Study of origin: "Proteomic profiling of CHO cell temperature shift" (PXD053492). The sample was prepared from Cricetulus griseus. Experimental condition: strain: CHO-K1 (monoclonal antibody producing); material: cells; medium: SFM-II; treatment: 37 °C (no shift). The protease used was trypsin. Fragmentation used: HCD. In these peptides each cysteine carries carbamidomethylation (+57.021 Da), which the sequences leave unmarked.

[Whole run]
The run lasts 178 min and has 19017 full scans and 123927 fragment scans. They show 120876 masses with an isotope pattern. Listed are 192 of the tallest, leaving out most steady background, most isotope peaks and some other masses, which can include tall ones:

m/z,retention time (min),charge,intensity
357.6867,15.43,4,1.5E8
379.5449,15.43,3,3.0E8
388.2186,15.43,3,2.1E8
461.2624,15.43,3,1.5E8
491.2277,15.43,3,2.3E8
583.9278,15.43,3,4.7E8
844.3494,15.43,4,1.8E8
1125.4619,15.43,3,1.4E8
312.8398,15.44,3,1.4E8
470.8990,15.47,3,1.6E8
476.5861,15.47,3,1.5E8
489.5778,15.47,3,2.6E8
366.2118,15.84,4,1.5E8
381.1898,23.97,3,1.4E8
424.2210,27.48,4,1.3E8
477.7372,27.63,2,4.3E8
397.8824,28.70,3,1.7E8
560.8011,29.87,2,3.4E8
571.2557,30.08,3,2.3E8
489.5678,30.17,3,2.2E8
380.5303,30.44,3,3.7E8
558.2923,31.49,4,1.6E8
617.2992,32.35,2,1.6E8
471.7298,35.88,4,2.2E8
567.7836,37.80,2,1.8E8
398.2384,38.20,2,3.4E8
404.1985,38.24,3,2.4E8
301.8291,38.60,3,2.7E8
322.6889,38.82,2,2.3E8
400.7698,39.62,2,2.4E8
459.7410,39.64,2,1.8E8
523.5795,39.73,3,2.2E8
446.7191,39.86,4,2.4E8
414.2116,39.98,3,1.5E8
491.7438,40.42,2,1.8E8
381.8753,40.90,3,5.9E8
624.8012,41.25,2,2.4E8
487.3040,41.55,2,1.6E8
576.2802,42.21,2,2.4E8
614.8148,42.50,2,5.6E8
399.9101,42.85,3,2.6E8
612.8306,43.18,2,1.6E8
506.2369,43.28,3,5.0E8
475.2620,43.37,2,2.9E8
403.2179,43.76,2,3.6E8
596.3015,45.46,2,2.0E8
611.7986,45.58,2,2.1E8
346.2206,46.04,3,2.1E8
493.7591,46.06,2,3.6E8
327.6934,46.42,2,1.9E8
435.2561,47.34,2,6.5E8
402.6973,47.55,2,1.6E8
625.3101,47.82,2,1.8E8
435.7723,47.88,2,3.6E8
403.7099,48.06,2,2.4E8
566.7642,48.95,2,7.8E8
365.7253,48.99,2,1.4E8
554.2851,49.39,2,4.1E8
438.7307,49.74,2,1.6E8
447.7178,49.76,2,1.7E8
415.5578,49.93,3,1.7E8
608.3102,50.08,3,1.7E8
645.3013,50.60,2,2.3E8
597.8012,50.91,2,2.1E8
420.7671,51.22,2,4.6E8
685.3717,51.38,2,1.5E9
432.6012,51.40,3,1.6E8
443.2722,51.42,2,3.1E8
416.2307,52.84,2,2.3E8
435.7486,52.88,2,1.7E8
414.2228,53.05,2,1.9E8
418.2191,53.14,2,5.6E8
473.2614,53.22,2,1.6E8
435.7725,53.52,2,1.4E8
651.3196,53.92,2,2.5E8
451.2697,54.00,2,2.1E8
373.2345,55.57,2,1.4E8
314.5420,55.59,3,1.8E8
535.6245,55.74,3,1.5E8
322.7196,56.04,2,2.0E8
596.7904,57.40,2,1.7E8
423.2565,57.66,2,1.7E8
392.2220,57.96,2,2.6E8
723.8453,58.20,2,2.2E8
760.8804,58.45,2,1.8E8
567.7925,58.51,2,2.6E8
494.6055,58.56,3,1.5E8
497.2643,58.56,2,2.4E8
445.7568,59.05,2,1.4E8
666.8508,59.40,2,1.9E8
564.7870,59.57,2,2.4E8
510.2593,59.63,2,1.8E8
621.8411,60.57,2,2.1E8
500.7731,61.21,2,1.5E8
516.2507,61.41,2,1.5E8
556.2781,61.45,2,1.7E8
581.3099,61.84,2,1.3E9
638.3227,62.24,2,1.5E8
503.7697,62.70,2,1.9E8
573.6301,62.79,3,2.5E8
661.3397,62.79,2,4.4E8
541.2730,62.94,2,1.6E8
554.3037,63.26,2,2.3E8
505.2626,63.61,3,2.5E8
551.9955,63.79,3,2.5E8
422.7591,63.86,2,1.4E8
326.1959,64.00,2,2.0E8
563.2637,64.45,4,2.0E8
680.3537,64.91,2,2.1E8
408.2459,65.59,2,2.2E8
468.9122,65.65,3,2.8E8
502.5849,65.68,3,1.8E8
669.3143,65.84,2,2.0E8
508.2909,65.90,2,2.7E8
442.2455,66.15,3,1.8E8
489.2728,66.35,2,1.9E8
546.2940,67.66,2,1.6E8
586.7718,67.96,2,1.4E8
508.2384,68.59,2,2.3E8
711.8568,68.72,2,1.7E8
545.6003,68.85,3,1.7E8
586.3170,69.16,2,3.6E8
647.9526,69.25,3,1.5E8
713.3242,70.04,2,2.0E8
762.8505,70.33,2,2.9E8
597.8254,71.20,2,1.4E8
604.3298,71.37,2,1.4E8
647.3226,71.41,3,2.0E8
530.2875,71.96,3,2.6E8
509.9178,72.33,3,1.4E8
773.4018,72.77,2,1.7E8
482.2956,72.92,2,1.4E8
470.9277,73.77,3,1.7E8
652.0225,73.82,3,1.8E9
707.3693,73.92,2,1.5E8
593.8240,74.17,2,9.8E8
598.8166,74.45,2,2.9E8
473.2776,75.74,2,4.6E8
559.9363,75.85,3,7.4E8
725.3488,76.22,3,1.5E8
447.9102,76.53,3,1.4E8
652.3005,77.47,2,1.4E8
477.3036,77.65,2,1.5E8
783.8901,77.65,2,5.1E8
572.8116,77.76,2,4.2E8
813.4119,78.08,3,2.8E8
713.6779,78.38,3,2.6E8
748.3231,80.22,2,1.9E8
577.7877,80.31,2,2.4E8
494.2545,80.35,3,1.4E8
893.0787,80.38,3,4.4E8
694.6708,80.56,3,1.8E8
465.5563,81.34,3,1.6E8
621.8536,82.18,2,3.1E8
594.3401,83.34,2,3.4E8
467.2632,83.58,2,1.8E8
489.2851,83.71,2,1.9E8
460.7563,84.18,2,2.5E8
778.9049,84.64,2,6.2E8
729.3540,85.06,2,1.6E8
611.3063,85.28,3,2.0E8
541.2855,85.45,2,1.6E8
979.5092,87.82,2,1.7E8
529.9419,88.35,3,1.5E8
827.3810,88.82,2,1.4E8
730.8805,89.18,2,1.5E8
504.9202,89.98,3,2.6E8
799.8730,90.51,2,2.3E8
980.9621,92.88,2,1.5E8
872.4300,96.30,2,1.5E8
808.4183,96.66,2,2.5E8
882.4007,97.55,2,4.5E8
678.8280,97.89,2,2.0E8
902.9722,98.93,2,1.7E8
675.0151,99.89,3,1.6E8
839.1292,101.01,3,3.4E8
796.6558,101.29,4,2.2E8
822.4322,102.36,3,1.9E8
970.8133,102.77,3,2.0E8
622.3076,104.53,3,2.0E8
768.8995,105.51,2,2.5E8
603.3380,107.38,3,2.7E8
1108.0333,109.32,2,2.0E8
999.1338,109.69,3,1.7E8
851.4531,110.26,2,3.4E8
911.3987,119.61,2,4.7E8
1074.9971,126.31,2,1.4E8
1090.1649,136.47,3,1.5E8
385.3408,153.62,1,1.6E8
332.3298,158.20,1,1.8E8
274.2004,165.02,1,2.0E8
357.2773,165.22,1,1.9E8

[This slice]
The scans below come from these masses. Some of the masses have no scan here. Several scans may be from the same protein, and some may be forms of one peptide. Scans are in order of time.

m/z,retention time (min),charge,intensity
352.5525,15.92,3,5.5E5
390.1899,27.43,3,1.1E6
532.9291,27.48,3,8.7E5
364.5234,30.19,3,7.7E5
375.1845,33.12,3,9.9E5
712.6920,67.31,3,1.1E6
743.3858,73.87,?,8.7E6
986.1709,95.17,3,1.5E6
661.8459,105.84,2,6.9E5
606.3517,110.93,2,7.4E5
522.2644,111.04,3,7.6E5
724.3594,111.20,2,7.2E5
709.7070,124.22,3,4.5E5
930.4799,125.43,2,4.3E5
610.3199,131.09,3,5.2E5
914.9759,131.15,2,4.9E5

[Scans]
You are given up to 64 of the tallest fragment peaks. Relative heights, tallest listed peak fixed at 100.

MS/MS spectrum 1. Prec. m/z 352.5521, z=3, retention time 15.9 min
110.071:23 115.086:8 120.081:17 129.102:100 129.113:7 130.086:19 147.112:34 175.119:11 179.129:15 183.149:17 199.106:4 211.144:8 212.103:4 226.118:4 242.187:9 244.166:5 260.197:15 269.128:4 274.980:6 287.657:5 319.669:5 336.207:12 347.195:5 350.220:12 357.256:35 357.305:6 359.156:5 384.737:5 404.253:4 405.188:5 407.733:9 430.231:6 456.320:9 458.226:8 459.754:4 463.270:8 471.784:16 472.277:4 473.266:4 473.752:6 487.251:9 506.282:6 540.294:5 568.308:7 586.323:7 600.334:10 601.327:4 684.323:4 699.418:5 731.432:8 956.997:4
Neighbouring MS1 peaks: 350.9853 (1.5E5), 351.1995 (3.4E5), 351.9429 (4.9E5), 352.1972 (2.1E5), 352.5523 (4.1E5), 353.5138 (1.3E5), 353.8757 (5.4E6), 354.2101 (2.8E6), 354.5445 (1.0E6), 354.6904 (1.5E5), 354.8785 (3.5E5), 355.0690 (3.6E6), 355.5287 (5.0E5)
Assignment: LKDDKVPLK
Confidence: very strong, 99%
Interpreted peaks: 147.112 is y1 | 260.197 is y2 | 357.256 is y3 | 179.129 is y3++ | 456.320 is y4 | 350.220 is y6++ | 407.733 is y7++ | 471.784 is y8++ | 242.187 is b2 | 600.334 is b5 | 129.102 is y1-H2O | 130.086 is y1-NH3 | 463.270 is y8-NH3++ | 359.156 is int(KDD) | 458.226 is int(DDKV) | 487.251 is int(KDDK)

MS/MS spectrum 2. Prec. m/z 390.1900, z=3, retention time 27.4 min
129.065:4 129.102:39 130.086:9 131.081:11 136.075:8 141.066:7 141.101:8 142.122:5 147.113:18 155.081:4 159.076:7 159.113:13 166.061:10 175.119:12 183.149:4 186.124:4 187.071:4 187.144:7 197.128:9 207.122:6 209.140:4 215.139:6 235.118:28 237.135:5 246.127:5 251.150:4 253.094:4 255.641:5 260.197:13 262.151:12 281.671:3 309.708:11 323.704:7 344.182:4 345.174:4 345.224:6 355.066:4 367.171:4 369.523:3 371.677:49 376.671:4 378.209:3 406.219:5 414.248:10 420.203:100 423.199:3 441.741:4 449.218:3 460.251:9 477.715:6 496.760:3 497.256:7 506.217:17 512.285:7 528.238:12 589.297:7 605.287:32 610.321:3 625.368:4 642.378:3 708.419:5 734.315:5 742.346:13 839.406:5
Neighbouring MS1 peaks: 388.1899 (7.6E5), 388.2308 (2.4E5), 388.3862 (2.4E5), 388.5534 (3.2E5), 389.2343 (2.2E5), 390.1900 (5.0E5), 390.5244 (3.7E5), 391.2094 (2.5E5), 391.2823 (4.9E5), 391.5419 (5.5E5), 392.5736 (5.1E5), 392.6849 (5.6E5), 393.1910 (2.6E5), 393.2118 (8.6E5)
Assignment: LTDPHVDESR
Confidence: very strong, 99%
Interpreted peaks: 175.119 is y1 | 262.151 is y2 | 506.217 is y4 | 605.287 is y5 | 742.346 is y6 | 371.677 is y6++ | 839.406 is y7 | 420.203 is y7++ | 477.715 is y8++ | 528.238 is y9++ | 215.139 is b2 | 197.128 is b2-H2O | 187.144 is a2 | 207.122 is int(PH-CO) | 209.140 is int(HV-CO) | 235.118 is int(PH) | 237.135 is int(HV)

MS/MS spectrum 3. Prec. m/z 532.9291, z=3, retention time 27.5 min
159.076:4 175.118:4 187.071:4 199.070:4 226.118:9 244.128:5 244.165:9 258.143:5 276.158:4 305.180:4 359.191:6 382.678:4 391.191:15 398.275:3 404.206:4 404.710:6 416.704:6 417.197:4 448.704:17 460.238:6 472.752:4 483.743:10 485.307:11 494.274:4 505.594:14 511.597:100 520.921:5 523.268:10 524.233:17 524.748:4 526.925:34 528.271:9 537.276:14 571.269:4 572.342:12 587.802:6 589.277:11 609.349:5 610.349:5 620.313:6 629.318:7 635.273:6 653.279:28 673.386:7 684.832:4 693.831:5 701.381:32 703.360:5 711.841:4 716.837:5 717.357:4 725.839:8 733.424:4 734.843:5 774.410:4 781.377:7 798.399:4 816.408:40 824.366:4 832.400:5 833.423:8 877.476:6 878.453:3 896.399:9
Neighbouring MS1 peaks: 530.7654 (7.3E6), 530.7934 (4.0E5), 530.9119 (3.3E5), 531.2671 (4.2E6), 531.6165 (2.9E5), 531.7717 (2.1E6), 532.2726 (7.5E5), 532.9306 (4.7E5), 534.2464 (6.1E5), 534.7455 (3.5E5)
Assignment: unidentified

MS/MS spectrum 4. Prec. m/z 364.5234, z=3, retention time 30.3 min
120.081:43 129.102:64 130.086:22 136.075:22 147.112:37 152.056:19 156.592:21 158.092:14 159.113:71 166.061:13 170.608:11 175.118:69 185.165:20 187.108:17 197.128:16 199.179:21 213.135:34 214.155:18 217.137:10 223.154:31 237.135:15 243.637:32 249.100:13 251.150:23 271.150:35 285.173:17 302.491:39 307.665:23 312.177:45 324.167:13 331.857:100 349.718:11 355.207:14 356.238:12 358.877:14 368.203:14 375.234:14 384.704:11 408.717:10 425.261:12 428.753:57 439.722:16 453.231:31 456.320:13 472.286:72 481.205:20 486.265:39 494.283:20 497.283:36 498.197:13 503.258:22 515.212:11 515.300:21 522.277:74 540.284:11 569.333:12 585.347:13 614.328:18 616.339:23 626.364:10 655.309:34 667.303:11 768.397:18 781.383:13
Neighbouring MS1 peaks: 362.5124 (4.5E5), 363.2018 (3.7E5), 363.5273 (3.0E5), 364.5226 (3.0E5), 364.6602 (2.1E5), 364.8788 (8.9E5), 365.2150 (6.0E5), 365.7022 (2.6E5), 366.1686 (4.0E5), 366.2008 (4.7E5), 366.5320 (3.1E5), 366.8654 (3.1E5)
Assignment: SVHIDDLHR
Confidence: very strong, 99%
Interpreted peaks: 175.118 is y1 | 312.177 is y2 | 156.592 is y2++ | 425.261 is y3 | 213.135 is y3++ | 540.284 is y4 | 655.309 is y5 | 768.397 is y6 | 384.704 is y6++ | 453.231 is y7++ | 302.491 is y7+++ | 187.108 is b2 | 324.167 is b3 | 667.303 is b6 | 158.092 is y1-NH3 | 522.277 is y4-H2O | 159.113 is a2 | 481.205 is int(HIDD)
Likely co-fragmented peptide: RGGPPGPPISR (3+), giving 271.150 is b3 | 368.203 is b4 | 375.234 is y3 | 472.286 is y4 | 626.364 is y6

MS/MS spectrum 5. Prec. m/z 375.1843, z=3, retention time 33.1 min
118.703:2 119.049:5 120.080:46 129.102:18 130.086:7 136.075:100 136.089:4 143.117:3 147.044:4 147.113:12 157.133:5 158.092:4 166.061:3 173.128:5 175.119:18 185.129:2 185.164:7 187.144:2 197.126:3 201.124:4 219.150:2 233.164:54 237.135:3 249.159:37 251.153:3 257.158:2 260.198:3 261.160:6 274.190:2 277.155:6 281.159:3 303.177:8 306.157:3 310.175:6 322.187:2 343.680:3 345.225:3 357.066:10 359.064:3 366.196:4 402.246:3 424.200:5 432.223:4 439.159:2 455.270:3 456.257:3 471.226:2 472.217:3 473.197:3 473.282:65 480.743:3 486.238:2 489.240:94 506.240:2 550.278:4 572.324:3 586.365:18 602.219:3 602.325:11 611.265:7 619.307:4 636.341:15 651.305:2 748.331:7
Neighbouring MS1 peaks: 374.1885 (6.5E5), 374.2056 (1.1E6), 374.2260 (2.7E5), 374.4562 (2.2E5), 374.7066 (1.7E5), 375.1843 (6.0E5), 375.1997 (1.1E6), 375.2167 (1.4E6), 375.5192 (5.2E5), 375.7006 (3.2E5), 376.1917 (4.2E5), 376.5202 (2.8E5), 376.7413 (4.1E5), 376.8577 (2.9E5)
Assignment: YLVHGDEYK
Confidence: very strong, 99%
Interpreted peaks: 147.113 is y1 | 310.175 is y2 | 611.265 is y5 | 748.331 is y6 | 424.200 is y7++ | 480.743 is y8++ | 277.155 is b2 | 129.102 is y1-H2O | 130.086 is y1-NH3 | 249.159 is a2 | 439.159 is int(HGDE) | 136.075 is imm. Y

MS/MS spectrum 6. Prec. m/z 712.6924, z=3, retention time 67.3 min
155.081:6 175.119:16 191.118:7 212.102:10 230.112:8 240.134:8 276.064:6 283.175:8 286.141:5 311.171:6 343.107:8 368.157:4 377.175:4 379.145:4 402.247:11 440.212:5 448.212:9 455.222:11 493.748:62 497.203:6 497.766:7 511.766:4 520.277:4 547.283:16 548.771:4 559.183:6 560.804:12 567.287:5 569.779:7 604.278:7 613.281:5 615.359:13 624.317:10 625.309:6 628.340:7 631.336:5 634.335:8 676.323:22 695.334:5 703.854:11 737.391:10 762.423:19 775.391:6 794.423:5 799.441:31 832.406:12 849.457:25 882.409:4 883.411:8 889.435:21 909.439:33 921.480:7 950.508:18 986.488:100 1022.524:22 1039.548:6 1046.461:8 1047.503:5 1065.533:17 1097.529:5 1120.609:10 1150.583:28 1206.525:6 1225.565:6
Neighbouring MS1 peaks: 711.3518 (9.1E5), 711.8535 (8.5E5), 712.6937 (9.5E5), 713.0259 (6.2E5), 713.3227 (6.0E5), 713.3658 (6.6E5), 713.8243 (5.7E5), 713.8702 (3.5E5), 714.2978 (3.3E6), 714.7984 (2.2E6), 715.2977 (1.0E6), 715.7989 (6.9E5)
Assignment: TQTGHVLGDLQPGGVEVASDR
Confidence: very strong, 99%
Interpreted peaks: 175.119 is y1 | 377.175 is y3 | 448.212 is y4 | 547.283 is y5 | 676.323 is y6 | 775.391 is y7 | 832.406 is y8 | 889.435 is y9 | 986.488 is y10 | 493.748 is y10++ | 230.112 is b2 | 624.317 is b6 | 737.391 is b7 | 794.423 is b8 | 909.439 is b9 | 455.222 is b9++ | 1022.524 is b10 | 511.766 is b10++ | 1150.583 is b11 | 1097.529 is y11-NH3 | 548.771 is y11-H2O++ | 212.102 is b2-H2O | 567.287 is b11-NH3++ | 155.081 is int(PG) | 286.141 is int(LGD) | 311.171 is int(PGGV) | 440.212 is int(PGGVE)

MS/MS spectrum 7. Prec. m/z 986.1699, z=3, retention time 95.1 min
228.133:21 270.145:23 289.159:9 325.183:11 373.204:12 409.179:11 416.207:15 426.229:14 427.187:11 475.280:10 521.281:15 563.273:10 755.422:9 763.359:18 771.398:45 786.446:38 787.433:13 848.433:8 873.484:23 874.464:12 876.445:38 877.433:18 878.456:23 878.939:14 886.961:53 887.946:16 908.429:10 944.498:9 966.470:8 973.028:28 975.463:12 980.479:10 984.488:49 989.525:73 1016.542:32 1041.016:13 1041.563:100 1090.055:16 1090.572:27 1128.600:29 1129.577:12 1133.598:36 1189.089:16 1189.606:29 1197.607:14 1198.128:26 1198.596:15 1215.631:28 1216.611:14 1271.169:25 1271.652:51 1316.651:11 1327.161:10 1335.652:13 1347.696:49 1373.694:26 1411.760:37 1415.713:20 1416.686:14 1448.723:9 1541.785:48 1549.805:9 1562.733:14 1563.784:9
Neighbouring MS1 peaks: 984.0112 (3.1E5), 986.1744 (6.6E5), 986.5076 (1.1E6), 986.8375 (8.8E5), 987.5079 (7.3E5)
Assignment: SFGDKDLILPNGGTPAGTSSPASPSSLLNR
Confidence: strong, 90%
Interpreted peaks: 289.159 is y2 | 786.446 is y7 | 873.484 is y8 | 944.498 is y9 | 1041.563 is y10 | 521.281 is y10++ | 1128.600 is y11 | 1215.631 is y12 | 1373.694 is y14 | 1541.785 is y16 | 771.398 is y16++ | 878.939 is y19++ | 984.488 is y21++ | 1041.016 is y22++ | 763.359 is b7 | 876.445 is b8 | 989.525 is b9 | 1415.713 is b14 | 1197.607 is y12-H2O | 1198.596 is y12-NH3 | 980.479 is precursor-NH3+++ | 228.133 is int(LN) | 270.145 is int(TPA) | 325.183 is int(LPN)

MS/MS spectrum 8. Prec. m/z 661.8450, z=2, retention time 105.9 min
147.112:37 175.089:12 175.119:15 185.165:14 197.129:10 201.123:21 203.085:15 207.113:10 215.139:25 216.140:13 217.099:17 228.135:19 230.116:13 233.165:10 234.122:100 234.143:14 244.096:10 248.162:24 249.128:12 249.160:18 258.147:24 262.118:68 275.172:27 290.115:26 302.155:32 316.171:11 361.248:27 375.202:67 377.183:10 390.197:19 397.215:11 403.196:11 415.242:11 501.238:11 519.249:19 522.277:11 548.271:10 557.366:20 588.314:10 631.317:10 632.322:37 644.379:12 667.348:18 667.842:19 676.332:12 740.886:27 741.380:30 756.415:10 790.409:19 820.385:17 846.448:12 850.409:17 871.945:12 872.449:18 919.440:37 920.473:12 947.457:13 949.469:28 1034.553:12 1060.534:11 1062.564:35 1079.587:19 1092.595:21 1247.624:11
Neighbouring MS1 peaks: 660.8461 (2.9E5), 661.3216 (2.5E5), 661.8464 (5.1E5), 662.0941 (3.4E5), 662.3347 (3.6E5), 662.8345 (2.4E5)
Assignment: TQFVDIWGLSR via the M+1 peak
Confidence: weak, 40%
Alternatives: something unlisted (weak, 60%)
Interpreted peaks: 175.119 is y1 | 846.448 is y7 | 1092.595 is y9 | 230.116 is b2 | 377.183 is b3 | 947.457 is b8 | 1060.534 is b9

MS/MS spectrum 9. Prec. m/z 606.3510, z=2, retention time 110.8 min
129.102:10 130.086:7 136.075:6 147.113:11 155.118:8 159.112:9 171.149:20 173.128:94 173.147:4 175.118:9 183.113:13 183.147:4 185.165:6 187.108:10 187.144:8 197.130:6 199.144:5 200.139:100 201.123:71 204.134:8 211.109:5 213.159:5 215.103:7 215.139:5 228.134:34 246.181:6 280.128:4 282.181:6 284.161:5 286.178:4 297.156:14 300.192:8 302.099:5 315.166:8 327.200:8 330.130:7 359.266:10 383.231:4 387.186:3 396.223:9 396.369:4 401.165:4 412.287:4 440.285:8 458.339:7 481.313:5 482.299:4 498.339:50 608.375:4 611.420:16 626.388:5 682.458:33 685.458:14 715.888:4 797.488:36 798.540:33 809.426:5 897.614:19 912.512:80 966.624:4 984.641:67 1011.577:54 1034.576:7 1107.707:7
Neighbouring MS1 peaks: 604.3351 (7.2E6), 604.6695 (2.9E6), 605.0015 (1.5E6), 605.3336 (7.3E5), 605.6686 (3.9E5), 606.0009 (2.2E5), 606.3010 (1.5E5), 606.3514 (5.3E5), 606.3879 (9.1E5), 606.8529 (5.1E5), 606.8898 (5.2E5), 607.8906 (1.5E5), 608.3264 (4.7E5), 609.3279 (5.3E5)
Assignment: SLVDDALPLLR
Confidence: very strong, 99%
Interpreted peaks: 175.118 is y1 | 498.339 is y4 | 611.420 is y5 | 682.458 is y6 | 797.488 is y7 | 912.512 is y8 | 1011.577 is y9 | 201.123 is b2 | 300.192 is b3 | 481.313 is y4-NH3 | 183.113 is b2-H2O | 282.181 is b3-H2O | 173.128 is a2 | 185.165 is int(LV-CO) | 187.108 is int(VD-CO) | 213.159 is int(LV) | 215.103 is int(VD) | 302.099 is int(DDA) | 330.130 is int(VDD) | 401.165 is int(VDDA)

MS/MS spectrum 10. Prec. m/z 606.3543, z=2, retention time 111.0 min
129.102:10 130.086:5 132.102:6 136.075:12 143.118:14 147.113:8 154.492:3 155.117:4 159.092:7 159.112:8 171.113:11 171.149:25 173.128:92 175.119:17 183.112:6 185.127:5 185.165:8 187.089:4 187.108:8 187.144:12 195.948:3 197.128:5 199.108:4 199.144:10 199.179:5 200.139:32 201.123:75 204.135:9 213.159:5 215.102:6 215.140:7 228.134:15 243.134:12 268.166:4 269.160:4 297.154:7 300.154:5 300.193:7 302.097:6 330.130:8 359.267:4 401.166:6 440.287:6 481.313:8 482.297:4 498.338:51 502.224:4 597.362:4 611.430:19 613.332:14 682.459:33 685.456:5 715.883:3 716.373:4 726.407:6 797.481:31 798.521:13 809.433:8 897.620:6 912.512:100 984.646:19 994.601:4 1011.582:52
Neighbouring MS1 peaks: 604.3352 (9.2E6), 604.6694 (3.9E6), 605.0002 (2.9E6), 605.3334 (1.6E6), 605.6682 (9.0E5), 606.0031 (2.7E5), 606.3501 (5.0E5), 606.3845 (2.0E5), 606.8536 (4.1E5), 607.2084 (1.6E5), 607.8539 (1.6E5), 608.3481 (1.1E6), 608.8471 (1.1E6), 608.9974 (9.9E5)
The same precursor as scan 9 and at about the same time. Shared peaks include that scan's b2, b3, y1, y4, y6, y7, y8 and y9.
Assignment: SLVDDALPLLR
Confidence: very strong, 99%
Interpreted peaks: 175.119 is y1 | 498.338 is y4 | 682.459 is y6 | 797.481 is y7 | 912.512 is y8 | 1011.582 is y9 | 201.123 is b2 | 300.193 is b3 | 481.313 is y4-NH3 | 183.112 is b2-H2O | 173.128 is a2 | 185.127 is int(AL) | 185.165 is int(LV-CO) | 187.108 is int(VD-CO) | 213.159 is int(LV) | 215.102 is int(VD) | 300.154 is int(DAL) | 302.097 is int(DDA) | 330.130 is int(VDD) | 401.166 is int(VDDA)

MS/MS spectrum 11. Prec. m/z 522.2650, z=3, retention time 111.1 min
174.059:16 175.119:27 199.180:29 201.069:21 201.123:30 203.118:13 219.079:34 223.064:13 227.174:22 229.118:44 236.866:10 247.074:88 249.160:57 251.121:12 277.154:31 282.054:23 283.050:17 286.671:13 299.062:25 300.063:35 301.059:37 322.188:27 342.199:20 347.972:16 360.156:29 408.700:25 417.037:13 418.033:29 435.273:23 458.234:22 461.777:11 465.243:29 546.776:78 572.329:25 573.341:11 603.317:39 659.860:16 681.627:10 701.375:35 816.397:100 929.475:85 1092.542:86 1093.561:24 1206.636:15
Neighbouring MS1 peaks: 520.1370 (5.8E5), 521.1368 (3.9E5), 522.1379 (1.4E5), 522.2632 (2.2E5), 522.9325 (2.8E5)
Assignment: MDLLYLDEHLFR
Confidence: very strong, 99%
Interpreted peaks: 175.119 is y1 | 322.188 is y2 | 435.273 is y3 | 572.329 is y4 | 286.671 is y4++ | 701.375 is y5 | 816.397 is y6 | 408.700 is y6++ | 929.475 is y7 | 465.243 is y7++ | 1092.542 is y8 | 546.776 is y8++ | 603.317 is y9++ | 659.860 is y10++ | 247.074 is b2 | 360.156 is b3 | 219.079 is a2 | 199.180 is int(LL-CO) | 201.123 is int(DL-CO) | 227.174 is int(LL) | 229.118 is int(DL) | 249.160 is int(LY-CO) | 277.154 is int(LY) | 342.199 is int(DLL)

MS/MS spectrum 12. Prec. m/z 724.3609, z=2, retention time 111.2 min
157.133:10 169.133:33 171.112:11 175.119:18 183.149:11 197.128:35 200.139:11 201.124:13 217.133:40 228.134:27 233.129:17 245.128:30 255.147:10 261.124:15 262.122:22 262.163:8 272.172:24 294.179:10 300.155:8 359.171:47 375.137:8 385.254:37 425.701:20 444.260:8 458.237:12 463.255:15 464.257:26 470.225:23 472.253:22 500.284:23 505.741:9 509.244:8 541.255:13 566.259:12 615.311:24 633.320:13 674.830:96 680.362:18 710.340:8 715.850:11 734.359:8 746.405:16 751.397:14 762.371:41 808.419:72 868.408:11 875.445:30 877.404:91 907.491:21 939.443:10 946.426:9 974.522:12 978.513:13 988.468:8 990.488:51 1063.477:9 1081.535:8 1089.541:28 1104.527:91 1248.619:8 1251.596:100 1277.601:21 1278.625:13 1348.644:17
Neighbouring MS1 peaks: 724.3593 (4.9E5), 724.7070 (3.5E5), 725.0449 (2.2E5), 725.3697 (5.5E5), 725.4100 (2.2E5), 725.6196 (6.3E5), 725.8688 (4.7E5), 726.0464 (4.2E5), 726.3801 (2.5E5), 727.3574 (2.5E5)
Assignment: VPFNIDFDDLPR
Confidence: very strong, 99%
Interpreted peaks: 175.119 is y1 | 272.172 is y2 | 385.254 is y3 | 500.284 is y4 | 615.311 is y5 | 762.371 is y6 | 877.404 is y7 | 990.488 is y8 | 1104.527 is y9 | 1251.596 is y10 | 1348.644 is y11 | 674.830 is y11++ | 197.128 is b2 | 458.237 is b4 | 1063.477 is b9 | 255.147 is y2-NH3 | 169.133 is a2 | 715.850 is precursor-NH3++ | 200.139 is int(NI-CO) | 217.133 is int(PF-CO) | 228.134 is int(NI) | 245.128 is int(PF) | 359.171 is int(PFN) | 472.253 is int(PFNI)
Likely co-fragmented peptide: LAPITNDPTEAAAVGAVEASFK (3+), giving 294.179 is y2 | 680.362 is y6 | 751.397 is y7 | 808.419 is y8 | 907.491 is y9

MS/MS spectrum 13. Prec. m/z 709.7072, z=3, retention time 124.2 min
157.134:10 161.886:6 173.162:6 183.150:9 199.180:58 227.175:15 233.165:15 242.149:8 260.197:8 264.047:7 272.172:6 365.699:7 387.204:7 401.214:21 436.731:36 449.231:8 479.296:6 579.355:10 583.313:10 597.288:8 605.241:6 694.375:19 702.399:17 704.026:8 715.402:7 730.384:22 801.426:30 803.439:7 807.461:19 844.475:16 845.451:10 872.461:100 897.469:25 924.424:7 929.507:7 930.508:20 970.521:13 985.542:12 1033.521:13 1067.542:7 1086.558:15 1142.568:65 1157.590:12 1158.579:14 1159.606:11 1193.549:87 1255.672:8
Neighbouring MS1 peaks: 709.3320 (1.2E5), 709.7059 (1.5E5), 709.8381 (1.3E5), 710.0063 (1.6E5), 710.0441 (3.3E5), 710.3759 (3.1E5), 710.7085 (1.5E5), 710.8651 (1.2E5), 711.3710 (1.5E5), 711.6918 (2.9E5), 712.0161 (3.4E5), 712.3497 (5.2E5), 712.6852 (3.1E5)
Assignment: SRPLEFAAIGDYLDTFALK
Confidence: very strong, 99%
Interpreted peaks: 260.197 is y2 | 579.355 is y5 | 694.375 is y6 | 807.461 is y7 | 970.521 is y8 | 1142.568 is y10 | 1255.672 is y11 | 583.313 is b5 | 730.384 is b6 | 365.699 is b6++ | 801.426 is b7 | 401.214 is b7++ | 872.461 is b8 | 436.731 is b8++ | 985.542 is b9 | 1157.590 is b11 | 1067.542 is y9-H2O | 704.026 is precursor-NH3+++ | 242.149 is int(AIG)

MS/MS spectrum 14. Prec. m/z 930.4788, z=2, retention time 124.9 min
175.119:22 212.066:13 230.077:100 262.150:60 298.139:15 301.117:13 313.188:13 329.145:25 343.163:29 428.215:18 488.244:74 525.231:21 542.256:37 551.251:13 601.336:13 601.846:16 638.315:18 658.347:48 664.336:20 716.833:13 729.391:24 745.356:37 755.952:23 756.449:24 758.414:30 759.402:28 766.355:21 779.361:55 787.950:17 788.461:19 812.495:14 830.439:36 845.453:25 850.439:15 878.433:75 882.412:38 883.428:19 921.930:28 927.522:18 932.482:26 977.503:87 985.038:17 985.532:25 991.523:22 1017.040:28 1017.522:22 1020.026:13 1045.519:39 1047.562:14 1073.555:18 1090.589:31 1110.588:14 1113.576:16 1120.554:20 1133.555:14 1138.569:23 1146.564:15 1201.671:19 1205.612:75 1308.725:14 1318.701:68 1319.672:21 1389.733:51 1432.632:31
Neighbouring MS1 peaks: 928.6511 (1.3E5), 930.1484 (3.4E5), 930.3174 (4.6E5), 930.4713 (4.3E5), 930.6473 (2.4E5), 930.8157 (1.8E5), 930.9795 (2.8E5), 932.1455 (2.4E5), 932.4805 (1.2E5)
Assignment: DNIQALDIFTAGLPESR
Confidence: very strong, 99%
Interpreted peaks: 175.119 is y1 | 262.150 is y2 | 488.244 is y4 | 601.336 is y5 | 658.347 is y6 | 729.391 is y7 | 830.439 is y8 | 977.503 is y9 | 1090.589 is y10 | 1205.612 is y11 | 1318.701 is y12 | 1389.733 is y13 | 759.402 is y14++ | 230.077 is b2 | 343.163 is b3 | 542.256 is b5 | 1073.555 is y10-NH3 | 212.066 is b2-H2O | 525.231 is b5-NH3 | 638.315 is b6-NH3 | 313.188 is int(IQA) | 428.215 is int(QALD)

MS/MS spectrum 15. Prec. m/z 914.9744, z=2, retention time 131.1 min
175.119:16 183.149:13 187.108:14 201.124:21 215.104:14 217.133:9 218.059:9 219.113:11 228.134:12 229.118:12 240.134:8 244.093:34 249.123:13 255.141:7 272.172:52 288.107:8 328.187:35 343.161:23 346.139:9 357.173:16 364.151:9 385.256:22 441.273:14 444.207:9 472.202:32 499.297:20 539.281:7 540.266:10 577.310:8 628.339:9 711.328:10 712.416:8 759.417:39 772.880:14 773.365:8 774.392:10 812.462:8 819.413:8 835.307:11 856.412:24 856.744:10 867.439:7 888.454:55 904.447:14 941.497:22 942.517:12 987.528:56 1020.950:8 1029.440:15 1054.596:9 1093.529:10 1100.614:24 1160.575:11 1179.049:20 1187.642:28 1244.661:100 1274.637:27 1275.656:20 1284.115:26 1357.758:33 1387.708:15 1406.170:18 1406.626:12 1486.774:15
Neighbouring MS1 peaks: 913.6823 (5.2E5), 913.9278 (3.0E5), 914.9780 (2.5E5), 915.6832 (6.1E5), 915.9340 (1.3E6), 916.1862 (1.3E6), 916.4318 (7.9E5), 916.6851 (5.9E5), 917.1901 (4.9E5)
Assignment: DLNELGSLVEGSMVIPR
Confidence: very strong, 99%
Interpreted peaks: 175.119 is y1 | 272.172 is y2 | 385.256 is y3 | 759.417 is y7 | 888.454 is y8 | 987.528 is y9 | 1100.614 is y10 | 1187.642 is y11 | 1244.661 is y12 | 1357.758 is y13 | 229.118 is b2 | 343.161 is b3 | 472.202 is b4 | 941.497 is b9 | 255.141 is y2-NH3 | 711.328 is b7-H2O | 201.124 is a2 | 444.207 is a4 | 228.134 is int(LN) | 244.093 is int(NE)

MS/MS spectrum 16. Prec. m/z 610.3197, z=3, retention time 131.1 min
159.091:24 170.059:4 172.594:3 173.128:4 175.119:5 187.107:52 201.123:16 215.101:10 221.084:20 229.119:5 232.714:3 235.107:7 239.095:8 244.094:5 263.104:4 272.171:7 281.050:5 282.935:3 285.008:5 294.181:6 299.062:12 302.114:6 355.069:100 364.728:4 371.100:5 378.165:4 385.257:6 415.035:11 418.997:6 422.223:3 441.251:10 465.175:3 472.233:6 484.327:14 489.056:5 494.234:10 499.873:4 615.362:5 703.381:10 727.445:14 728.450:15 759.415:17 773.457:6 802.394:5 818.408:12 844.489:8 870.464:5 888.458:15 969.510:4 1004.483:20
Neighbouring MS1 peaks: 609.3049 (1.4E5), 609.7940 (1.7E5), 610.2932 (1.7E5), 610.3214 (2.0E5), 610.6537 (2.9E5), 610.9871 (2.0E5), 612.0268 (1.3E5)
Same neutral mass as scan 15, at another charge and at about the same time. Recurring here: scan 15's b2, y1, y2, y3, y7 and y8.
Assignment: DLNELGSLVEGSMVIPR
Confidence: very strong, 99%
Interpreted peaks: 175.119 is y1 | 272.171 is y2 | 385.257 is y3 | 484.327 is y4 | 615.362 is y5 | 759.415 is y7 | 888.458 is y8 | 229.119 is b2 | 870.464 is y8-H2O | 969.510 is y9-H2O | 201.123 is a2
Likely co-fragmented peptide: DVWDYVFFK (2+), giving 215.101 is b2 | 294.181 is y2 | 441.251 is y3 | 703.381 is y5 | 818.408 is y6 | 1004.483 is y7

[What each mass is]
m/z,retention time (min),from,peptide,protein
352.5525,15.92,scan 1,LKDDKVPLK,Rnf213
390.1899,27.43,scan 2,LTDPHVDESR,Rnf213
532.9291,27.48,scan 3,unassigned,-
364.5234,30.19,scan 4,SVHIDDLHR,Rnf213
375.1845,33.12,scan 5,YLVHGDEYK,Rnf213
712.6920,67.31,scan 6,TQTGHVLGDLQPGGVEVASDR,Rnf213
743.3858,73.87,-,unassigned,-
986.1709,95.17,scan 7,SFGDKDLILPNGGTPAGTSSPASPSSLLNR,Snx30
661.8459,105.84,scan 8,TQFVDIWGLSR via the M+1 peak (only a guess),"Rnf213, if the peptide is right"
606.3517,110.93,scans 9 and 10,SLVDDALPLLR,Rnf213
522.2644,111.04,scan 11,MDLLYLDEHLFR,Rnf213
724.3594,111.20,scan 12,VPFNIDFDDLPR,Rnf213
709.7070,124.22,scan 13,SRPLEFAAIGDYLDTFALK,Snx30
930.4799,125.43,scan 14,DNIQALDIFTAGLPESR,Rnf213
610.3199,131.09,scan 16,DLNELGSLVEGSMVIPR,Rnf213
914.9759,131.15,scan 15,DLNELGSLVEGSMVIPR,Rnf213

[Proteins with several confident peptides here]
- Scans 1, 2, 4, 5, 6, 9, 10, 11, 12, 14, 15 and 16: 10 peptides of E3 ubiquitin-protein ligase RNF213 (Rnf213, A0A9J7H2D3). These scans cover residues 452-468, 782-793, 2037-2045, 2049-2058, 2383-2394, 3016-3032, 3463-3471, 4335-4343, 4429-4439 and 4561-4581 of its 5214 residues. Scan 8 may belong here too.
- Scans 7 and 13: 2 peptides of Sorting nexin-30 (Snx30, A0A8C2MR99). These scans cover residues 48-77 and 237-255 of its 437 residues.